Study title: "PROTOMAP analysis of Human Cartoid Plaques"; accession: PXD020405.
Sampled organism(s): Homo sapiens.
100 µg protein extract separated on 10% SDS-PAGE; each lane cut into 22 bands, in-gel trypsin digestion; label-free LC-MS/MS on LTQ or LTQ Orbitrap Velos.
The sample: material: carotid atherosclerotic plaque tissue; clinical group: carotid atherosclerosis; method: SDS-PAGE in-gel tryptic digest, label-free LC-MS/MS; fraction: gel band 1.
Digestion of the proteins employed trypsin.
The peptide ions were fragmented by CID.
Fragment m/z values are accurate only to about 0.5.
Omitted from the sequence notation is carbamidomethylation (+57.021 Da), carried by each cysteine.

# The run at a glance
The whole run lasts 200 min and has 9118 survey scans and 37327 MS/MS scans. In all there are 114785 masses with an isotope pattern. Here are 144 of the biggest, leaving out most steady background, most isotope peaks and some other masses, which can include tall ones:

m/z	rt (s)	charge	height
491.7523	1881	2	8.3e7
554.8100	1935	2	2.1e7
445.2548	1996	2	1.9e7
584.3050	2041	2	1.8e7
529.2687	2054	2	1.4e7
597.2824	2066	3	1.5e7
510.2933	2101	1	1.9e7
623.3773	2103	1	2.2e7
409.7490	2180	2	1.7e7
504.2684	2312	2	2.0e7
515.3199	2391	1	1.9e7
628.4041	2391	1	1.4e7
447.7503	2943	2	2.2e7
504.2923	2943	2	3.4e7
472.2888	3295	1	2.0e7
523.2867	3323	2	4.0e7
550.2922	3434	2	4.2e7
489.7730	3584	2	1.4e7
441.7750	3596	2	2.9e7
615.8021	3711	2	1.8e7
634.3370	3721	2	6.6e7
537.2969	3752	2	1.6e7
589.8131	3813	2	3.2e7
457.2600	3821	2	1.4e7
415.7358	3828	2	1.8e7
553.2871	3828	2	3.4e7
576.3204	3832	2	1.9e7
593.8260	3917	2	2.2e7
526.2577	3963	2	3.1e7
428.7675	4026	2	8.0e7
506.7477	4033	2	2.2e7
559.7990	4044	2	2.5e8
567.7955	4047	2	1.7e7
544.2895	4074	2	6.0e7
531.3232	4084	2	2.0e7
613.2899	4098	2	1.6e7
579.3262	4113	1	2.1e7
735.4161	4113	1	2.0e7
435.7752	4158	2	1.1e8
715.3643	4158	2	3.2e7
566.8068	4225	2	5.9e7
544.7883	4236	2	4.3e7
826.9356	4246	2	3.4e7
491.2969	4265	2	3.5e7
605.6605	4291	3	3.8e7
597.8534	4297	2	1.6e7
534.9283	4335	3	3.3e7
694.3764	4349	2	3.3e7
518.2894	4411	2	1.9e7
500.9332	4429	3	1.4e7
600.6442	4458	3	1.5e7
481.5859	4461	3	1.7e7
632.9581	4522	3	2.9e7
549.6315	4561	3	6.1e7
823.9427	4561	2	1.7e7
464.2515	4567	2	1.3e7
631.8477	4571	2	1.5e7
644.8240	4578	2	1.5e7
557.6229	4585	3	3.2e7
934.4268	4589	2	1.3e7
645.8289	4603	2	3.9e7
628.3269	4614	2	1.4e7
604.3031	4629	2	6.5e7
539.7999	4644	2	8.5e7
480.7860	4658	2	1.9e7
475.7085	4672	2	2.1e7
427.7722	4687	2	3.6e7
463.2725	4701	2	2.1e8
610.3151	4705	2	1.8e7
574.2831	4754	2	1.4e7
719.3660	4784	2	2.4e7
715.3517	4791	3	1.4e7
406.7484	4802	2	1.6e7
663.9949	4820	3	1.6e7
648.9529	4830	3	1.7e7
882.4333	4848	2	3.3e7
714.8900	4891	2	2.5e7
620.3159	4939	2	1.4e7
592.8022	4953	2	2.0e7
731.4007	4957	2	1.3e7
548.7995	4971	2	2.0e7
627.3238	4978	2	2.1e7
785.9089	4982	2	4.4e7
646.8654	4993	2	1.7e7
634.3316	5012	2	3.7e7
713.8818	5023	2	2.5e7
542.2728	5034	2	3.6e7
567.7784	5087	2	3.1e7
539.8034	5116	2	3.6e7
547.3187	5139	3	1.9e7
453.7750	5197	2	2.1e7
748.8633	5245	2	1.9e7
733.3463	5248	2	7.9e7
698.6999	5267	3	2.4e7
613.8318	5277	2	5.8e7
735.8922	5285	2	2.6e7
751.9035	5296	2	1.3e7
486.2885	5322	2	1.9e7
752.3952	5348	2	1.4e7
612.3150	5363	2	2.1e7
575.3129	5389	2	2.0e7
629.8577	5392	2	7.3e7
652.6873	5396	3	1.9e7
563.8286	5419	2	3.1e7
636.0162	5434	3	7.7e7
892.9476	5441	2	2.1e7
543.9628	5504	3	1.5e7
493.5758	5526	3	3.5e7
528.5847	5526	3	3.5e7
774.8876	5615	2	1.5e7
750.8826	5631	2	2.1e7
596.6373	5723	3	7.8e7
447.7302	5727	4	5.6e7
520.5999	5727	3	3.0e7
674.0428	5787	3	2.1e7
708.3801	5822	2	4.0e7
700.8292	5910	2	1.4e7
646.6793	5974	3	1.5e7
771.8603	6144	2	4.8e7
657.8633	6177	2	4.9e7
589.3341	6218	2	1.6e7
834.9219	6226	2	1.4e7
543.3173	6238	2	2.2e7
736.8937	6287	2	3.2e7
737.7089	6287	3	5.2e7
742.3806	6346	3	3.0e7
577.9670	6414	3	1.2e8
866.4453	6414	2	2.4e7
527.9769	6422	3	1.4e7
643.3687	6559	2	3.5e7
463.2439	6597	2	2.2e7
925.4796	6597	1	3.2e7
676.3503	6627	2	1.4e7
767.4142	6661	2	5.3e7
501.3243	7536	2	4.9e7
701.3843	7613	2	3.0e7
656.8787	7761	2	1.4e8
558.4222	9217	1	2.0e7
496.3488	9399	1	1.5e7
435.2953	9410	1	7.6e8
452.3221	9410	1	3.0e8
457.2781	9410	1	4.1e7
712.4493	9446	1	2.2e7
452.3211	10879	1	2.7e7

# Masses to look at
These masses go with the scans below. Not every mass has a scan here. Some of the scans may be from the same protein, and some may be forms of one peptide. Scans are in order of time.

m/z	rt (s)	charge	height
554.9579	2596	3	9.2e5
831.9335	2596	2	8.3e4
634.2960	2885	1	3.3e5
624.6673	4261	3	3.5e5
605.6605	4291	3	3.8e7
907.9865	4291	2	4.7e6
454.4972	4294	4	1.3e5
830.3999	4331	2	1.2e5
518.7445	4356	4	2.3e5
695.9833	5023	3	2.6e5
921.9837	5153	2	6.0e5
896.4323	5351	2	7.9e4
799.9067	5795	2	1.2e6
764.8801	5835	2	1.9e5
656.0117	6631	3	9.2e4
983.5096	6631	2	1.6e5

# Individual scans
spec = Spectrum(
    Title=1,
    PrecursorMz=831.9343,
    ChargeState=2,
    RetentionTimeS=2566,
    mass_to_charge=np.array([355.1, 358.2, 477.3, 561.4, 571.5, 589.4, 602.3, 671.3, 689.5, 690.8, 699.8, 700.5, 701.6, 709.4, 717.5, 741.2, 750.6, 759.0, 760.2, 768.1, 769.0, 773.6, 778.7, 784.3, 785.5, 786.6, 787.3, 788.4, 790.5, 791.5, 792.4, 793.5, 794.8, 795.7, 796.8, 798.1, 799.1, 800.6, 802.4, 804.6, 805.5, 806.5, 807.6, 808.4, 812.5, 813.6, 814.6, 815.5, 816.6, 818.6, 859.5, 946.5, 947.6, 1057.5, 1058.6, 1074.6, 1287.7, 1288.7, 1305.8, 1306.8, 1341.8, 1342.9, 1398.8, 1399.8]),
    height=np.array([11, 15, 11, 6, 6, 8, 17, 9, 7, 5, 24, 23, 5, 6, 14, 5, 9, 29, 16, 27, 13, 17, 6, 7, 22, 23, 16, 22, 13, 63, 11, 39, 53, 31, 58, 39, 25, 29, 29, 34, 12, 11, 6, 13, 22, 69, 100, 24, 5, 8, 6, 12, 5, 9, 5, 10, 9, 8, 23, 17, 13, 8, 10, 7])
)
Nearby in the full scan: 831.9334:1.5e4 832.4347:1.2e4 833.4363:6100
Potential peptides:
1. (+27.99)-VHGPGIQSGTTNKPNK [85%]
2. none of these [15%]
Protein: Filamin-A (FLNA, P21333)
Assignments: 358.2 y3 | 802.4 y7 | 859.5 y8 | 946.5 y9 | 1074.6 y10 | 1341.8 y13 | 1398.8 y14 | 589.4 b6 | 717.5 b7 | 804.6 b8 | 1305.8 b13 | 785.5 y7-17 | 571.5 b6-18 | 700.5 b7-17 | 786.6 b8-18 | 787.3 b8-17 | 1287.7 b13-18 | 561.4 a6 | 689.5 a7 | 805.5 b8 iso1 | 947.6 y9 iso1 | 1306.8 b13 iso1 | 1342.9 y13 iso1 | 1399.8 y14 iso1

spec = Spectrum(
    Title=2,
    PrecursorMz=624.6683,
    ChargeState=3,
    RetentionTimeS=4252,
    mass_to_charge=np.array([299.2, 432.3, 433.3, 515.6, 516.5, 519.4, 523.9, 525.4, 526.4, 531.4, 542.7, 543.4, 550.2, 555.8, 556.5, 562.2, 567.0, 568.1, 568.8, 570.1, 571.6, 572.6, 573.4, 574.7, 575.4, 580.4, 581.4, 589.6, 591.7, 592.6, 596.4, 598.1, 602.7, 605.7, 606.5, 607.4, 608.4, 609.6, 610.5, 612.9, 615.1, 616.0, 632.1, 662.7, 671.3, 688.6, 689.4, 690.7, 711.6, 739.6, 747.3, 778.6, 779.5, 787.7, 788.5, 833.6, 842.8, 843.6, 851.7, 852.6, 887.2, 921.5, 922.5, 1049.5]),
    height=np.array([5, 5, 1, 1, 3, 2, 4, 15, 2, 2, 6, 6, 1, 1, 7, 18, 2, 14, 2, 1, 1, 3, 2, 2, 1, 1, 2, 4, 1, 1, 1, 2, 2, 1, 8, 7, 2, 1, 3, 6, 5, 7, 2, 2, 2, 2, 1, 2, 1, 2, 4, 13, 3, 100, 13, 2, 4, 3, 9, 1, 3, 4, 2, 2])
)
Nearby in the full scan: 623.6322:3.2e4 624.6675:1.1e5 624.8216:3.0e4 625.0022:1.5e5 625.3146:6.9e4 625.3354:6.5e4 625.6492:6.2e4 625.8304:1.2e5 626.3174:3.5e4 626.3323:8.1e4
Potential peptides: no peptide assigned

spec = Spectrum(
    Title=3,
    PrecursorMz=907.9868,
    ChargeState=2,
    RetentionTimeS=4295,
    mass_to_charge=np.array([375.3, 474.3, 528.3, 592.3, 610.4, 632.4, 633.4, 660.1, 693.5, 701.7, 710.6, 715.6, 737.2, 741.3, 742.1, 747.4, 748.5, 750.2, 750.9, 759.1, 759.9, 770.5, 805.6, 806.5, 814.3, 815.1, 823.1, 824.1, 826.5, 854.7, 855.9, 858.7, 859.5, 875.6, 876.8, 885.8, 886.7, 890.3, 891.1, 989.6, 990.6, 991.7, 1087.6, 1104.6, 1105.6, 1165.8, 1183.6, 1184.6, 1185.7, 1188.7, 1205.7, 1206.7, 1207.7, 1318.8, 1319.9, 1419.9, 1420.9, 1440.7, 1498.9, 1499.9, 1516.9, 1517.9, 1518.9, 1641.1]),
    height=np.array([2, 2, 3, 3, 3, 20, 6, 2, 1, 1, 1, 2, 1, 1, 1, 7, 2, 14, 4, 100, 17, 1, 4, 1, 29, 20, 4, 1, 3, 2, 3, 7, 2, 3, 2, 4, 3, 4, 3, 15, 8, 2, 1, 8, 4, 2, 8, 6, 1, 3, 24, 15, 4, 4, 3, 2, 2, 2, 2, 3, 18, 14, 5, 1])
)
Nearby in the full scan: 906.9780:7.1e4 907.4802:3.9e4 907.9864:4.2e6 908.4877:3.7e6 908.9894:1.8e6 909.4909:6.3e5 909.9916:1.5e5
Potential peptides:
1. VAQPTITDNKDGTVTVR [99%]
Protein: Filamin-A (FLNA, P21333)
Assignments: 375.3 y3 | 474.3 y4 | 632.4 y6 | 747.4 y7 | 875.6 y8 | 989.6 y9 | 1104.6 y10 | 1205.7 y11 | 1318.8 y12 | 660.1 y12^2 | 1419.9 y13 | 1516.9 y14 | 759.1 y14^2 | 823.1 y15^2 | 858.7 y16^2 | 610.4 b6 | 826.5 b8 | 1183.6 b11 | 1440.7 b14 | 1188.7 y11-17 | 1499.9 y14-17 | 750.2 y14-18^2 | 592.3 b6-18 | 693.5 b7-18 | 1165.8 b11-18 | 633.4 y6 iso1 | 748.5 y7 iso1 | 876.8 y8 iso1 | 990.6 y9 iso1 | 1105.6 y10 iso1 | 1184.6 b11 iso1 | 1206.7 y11 iso1 | 1319.9 y12 iso1 | 1420.9 y13 iso1 | 1517.9 y14 iso1

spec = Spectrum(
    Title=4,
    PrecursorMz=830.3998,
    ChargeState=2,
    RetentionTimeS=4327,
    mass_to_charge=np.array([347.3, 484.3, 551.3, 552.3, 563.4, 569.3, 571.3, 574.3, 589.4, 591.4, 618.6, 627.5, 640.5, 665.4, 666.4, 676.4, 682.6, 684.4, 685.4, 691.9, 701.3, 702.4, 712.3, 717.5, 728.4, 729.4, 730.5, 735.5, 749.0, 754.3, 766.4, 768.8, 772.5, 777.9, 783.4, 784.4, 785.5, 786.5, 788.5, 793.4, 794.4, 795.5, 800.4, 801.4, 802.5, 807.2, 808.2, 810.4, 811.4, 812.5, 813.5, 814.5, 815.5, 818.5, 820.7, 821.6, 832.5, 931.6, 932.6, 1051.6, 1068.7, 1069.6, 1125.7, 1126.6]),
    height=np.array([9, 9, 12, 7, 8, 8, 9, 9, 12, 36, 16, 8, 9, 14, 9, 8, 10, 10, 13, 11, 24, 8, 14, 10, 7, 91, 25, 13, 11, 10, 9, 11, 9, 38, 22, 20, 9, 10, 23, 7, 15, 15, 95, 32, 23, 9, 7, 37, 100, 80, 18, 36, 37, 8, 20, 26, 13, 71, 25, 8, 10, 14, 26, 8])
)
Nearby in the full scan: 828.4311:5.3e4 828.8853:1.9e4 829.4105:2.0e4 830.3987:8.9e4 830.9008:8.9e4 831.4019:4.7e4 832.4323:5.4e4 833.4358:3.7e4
Potential peptides: none found

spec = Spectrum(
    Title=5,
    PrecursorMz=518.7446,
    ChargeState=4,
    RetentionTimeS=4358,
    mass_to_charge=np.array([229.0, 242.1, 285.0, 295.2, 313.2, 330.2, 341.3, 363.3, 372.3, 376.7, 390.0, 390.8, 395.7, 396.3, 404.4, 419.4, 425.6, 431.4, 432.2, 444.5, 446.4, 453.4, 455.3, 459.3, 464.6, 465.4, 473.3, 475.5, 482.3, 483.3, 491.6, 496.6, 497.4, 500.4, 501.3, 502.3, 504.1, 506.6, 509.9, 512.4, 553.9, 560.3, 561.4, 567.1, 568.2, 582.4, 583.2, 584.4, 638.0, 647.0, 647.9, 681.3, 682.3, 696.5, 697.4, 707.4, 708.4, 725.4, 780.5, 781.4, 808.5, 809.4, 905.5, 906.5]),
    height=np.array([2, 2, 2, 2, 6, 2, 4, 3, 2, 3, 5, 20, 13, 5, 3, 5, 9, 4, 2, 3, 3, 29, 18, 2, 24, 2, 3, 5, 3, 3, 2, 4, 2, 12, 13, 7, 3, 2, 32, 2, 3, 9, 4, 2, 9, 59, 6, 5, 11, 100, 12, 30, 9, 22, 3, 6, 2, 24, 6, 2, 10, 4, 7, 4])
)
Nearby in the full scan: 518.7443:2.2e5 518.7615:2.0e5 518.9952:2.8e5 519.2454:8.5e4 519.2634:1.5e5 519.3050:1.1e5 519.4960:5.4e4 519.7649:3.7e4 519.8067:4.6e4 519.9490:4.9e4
Potential peptides: unassigned

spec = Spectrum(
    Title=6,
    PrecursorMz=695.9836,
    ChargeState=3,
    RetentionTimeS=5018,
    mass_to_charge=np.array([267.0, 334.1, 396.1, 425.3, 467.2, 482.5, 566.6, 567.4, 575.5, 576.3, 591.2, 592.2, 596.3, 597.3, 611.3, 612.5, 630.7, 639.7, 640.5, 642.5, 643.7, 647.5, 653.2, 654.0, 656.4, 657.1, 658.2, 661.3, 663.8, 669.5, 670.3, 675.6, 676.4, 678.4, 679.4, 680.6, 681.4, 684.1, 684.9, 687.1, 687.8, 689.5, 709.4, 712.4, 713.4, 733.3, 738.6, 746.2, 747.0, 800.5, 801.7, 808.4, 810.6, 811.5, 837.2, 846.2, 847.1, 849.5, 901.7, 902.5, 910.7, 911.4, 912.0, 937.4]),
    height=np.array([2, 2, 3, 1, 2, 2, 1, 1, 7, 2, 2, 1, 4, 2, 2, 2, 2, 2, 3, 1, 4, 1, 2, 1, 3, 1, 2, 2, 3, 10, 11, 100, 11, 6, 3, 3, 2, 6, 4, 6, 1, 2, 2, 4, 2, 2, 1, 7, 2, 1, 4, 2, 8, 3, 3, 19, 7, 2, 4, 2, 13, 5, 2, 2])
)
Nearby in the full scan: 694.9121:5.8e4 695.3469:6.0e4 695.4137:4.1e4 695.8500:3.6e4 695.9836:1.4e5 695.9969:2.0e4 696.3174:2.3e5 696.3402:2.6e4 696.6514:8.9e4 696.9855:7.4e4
Potential peptides:
1. (+27.99)-THEAEIVEGENHTYCIR [80%]
2. T(+27.99)HEAEIVEGENHTYCIR [5%]
3. none of these [15%]
The site of the modification is ambiguous.
Protein: Filamin-A (FLNA, P21333)
Assignments (first sequence): 611.3 y4 | 712.4 y5 | 575.5 y9^2 | 689.5 y11^2 | 810.6 y13^2 | 846.2 y14^2 | 910.7 y15^2 | 396.1 b3 | 467.2 b4 | 596.3 b5 | 597.3 b5 iso1 | 713.4 y5 iso1

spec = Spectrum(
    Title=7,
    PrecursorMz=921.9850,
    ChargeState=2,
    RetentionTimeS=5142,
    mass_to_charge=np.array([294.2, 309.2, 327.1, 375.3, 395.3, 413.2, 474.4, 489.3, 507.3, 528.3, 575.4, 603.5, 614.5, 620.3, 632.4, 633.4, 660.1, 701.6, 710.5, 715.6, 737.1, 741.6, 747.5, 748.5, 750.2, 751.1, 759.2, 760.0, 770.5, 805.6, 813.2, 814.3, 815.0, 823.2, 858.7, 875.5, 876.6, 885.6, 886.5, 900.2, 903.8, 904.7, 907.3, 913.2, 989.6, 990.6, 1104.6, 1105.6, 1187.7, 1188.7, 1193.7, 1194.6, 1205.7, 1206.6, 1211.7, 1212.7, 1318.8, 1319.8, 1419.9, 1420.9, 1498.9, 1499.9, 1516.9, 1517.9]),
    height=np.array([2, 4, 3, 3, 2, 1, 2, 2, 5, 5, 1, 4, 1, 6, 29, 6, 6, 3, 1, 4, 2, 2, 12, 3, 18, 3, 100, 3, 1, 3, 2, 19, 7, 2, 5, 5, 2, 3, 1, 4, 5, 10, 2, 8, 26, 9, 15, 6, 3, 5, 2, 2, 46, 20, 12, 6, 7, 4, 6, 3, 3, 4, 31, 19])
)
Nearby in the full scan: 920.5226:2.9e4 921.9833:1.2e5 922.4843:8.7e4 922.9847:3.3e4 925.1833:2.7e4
Compared with scan 3, this peptide measures about 28.00 Da heavier. The peaks in common include scan 3's y10, y11, y12, y12^2, y13, y14, y14^2 and y15^2. Moved by the same mass: scan 3's b11 to 1211.7.
Potential peptides:
1. (+27.99)-VAQPTITDNKDGTVTVR [85%]
2. none of these [15%]
Protein: Filamin-A (FLNA, P21333)
Assignments: 375.3 y3 | 474.4 y4 | 575.4 y5 | 632.4 y6 | 747.5 y7 | 875.5 y8 | 989.6 y9 | 1104.6 y10 | 1205.7 y11 | 603.5 y11^2 | 1318.8 y12 | 660.1 y12^2 | 1419.9 y13 | 1516.9 y14 | 759.2 y14^2 | 823.2 y15^2 | 327.1 b3 | 1211.7 b11 | 614.5 y6-18 | 1187.7 y11-18 | 1188.7 y11-17 | 1498.9 y14-18 | 1499.9 y14-17 | 750.2 y14-18^2 | 309.2 b3-18 | 507.3 b5-18 | 620.3 b6-18 | 1193.7 b11-18 | 1194.6 b11-17 | 913.2 p-18^2 | 633.4 y6 iso1 | 748.5 y7 iso1 | 876.6 y8 iso1 | 990.6 y9 iso1 | 1105.6 y10 iso1 | 1206.6 y11 iso1 | 1212.7 b11 iso1 | 1319.8 y12 iso1 | 1420.9 y13 iso1 | 1517.9 y14 iso1

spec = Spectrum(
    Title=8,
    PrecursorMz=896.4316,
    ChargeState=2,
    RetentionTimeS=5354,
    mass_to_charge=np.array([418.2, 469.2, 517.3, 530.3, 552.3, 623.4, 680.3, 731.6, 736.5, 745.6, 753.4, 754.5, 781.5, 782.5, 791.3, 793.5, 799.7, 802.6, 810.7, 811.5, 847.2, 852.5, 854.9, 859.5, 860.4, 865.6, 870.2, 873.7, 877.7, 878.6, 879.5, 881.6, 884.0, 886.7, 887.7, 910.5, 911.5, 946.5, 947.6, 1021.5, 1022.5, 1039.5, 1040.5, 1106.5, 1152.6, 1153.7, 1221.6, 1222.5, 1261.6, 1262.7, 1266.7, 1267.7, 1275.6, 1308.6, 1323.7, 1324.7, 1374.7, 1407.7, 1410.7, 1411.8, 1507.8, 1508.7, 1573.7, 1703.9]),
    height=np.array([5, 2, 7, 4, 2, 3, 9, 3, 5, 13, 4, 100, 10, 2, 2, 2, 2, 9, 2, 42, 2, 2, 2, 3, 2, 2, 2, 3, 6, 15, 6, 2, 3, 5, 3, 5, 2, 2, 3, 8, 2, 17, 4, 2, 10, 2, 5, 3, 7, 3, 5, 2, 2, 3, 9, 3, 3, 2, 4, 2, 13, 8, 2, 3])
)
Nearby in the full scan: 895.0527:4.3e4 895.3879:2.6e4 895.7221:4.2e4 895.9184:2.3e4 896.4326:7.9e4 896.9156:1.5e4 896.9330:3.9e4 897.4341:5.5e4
Potential peptides:
1. VANPSGNLT(+27.99)ETYVQDR [90%]
Protein: Filamin-A (FLNA, P21333)
Assignments: 418.2 y3 | 517.3 y4 | 680.3 y5 | 781.5 y6 | 910.5 y7 | 1039.5 y8 | 1152.6 y9 | 1266.7 y10 | 1323.7 y11 | 1410.7 y12 | 1507.8 y13 | 754.5 y13^2 | 811.5 y14^2 | 469.2 b5 | 753.4 b8 | 1275.6 b12 | 1374.7 b13 | 1021.5 y8-18 | 745.6 y13-18^2 | 802.6 y14-18^2 | 623.4 b7-17 | 736.5 b8-17 | 865.6 b9-17 | 782.5 y6 iso1 | 911.5 y7 iso1 | 1040.5 y8 iso1 | 1153.7 y9 iso1 | 1267.7 y10 iso1 | 1324.7 y11 iso1 | 1411.8 y12 iso1 | 1508.7 y13 iso1

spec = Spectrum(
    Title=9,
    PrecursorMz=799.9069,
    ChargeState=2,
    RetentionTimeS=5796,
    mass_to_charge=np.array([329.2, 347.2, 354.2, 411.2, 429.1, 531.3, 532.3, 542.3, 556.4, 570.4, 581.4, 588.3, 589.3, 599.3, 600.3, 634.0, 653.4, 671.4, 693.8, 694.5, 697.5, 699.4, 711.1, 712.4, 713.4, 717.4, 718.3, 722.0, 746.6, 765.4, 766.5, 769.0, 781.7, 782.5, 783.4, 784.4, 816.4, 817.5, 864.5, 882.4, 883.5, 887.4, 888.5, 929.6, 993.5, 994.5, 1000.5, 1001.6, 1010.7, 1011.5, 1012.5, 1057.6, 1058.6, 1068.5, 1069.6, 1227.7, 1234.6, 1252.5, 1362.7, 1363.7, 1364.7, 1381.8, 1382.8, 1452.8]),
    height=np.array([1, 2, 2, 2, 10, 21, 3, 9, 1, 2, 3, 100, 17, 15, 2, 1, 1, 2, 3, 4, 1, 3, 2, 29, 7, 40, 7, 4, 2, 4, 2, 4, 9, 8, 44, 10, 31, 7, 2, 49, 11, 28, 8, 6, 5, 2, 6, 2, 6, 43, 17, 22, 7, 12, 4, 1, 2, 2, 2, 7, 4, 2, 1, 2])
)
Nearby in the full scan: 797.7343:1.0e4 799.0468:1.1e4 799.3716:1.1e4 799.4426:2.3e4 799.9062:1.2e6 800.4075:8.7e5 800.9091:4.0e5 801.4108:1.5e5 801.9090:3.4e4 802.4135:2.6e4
Potential peptides: no confident match

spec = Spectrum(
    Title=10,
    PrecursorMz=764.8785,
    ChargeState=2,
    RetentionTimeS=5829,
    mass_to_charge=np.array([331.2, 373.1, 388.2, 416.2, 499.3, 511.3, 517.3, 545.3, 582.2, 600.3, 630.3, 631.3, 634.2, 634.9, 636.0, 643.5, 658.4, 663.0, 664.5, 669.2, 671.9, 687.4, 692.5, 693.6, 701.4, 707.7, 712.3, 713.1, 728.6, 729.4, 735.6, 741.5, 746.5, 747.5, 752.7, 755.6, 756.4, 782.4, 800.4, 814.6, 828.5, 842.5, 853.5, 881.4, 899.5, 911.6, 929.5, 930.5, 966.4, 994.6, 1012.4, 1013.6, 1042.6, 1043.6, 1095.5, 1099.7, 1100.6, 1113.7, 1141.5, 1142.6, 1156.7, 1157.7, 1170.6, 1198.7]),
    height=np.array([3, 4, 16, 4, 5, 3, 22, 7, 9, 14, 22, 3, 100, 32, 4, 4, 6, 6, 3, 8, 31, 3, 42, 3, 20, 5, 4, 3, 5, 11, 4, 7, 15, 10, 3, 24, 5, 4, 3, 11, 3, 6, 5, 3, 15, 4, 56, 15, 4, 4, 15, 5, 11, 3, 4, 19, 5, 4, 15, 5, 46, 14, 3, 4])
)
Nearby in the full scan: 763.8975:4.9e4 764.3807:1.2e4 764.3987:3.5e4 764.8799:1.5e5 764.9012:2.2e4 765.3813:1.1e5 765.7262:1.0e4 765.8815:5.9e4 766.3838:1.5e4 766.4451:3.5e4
Potential peptides: no reliable match

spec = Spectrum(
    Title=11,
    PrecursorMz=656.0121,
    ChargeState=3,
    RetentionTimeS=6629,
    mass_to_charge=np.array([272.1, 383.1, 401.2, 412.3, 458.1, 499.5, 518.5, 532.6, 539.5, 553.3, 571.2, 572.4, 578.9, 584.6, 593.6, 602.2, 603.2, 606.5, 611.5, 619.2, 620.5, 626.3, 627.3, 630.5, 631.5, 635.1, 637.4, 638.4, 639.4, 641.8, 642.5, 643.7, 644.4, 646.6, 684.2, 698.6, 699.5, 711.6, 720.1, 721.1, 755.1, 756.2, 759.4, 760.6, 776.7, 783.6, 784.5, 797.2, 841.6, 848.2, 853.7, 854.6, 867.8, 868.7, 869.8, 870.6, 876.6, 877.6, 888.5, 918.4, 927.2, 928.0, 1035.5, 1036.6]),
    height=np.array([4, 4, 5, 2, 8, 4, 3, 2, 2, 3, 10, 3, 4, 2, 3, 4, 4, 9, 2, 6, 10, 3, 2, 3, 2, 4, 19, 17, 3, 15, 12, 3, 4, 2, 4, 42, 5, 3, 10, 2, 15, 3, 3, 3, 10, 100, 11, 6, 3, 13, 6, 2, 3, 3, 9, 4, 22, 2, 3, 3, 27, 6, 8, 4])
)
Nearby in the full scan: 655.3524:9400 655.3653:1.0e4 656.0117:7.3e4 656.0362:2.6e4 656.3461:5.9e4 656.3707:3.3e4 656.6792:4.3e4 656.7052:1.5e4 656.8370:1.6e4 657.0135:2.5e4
Potential peptides:
1. (+27.99)-DAGEGLLAVQITDPEGKPK [40%]
2. none of these [60%]
Protein: Filamin-A (FLNA, P21333), if the peptide is right
Assignments: 606.5 y11^2 | 641.8 y12^2 | 698.6 y13^2 | 783.6 y15^2 | 848.2 y16^2 | 876.6 y17^2 | 272.1 b3 | 401.2 b4 | 458.1 b5 | 571.2 b6 | 684.2 b7 | 637.4 y6-18 | 383.1 b4-18 | 755.1 y14^2 or b8 | 572.4 b6 iso1

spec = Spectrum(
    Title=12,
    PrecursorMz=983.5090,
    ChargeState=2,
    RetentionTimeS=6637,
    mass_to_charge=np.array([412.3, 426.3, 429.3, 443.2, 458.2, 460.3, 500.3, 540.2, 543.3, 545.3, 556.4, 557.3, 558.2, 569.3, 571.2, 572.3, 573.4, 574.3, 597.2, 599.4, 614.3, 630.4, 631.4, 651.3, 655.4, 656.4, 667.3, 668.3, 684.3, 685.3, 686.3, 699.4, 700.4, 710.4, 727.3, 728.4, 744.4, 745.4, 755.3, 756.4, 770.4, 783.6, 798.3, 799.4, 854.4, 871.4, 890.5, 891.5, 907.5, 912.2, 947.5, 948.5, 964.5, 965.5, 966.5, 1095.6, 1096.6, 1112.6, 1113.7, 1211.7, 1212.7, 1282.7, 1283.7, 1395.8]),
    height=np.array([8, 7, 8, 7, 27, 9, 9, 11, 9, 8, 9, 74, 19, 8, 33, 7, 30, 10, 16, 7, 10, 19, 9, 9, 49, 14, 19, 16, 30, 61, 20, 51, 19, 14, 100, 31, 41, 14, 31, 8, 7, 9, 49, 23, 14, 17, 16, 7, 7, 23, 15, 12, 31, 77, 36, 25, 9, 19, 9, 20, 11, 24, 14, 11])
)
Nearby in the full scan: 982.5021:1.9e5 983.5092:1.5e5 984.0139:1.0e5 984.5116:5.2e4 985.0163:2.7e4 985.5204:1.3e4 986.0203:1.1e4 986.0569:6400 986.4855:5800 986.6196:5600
Potential peptides:
1. (+27.99)-DAGEGLLAVQITDPEGKPK [80%]
2. none of these [20%]
Protein: Filamin-A (FLNA, P21333), if the peptide is right
Assignments: 429.3 y4 | 655.4 y6 | 770.4 y7 | 871.4 y8 | 1112.6 y10 | 557.3 y10^2 | 1211.7 y11 | 1282.7 y12 | 1395.8 y13 | 783.6 y15^2 | 912.2 y18^2 | 458.2 b5 | 571.2 b6 | 684.3 b7 | 755.3 b8 | 854.4 b9 | 1095.6 b11 | 412.3 y4-17 | 964.5 b10-18 | 965.5 b10-17 | 543.3 a6 | 727.3 a8 | 572.3 b6 iso1 | 756.4 b8 iso1 | 966.5 b10-17 iso1 | 1096.6 b11 iso1 | 1113.7 y10 iso1 | 1212.7 y11 iso1 | 1283.7 y12 iso1

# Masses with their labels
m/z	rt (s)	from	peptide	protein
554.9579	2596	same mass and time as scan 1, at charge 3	(+27.99)-VHGPGIQSGTTNKPNK	FLNA
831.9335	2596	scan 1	(+27.99)-VHGPGIQSGTTNKPNK	FLNA
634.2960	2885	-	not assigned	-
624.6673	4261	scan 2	not assigned	-
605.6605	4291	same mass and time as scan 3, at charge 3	VAQPTITDNKDGTVTVR	FLNA
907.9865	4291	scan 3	VAQPTITDNKDGTVTVR	FLNA
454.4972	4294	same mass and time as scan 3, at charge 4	VAQPTITDNKDGTVTVR	FLNA
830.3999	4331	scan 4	not assigned	-
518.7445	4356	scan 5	not assigned	-
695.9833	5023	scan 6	(+27.99)-THEAEIVEGENHTYCIR (site uncertain)	FLNA
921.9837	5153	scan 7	(+27.99)-VAQPTITDNKDGTVTVR	FLNA
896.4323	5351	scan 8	VANPSGNLT(+27.99)ETYVQDR	FLNA
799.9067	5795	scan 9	not assigned	-
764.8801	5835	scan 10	not assigned	-
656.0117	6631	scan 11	(+27.99)-DAGEGLLAVQITDPEGKPK (only a guess)	FLNA, if the peptide is right
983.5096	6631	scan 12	(+27.99)-DAGEGLLAVQITDPEGKPK (uncertain)	FLNA, if the peptide is right

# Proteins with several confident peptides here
- Scans 1, 3, 6, 7 and 8: 4 peptides of Filamin-A (FLNA, P21333). These scans cover residues 1297-1312, 1360-1375, 1815-1831 and 2185-2201 of its 2647 residues. Scans 11 and 12 may belong here too.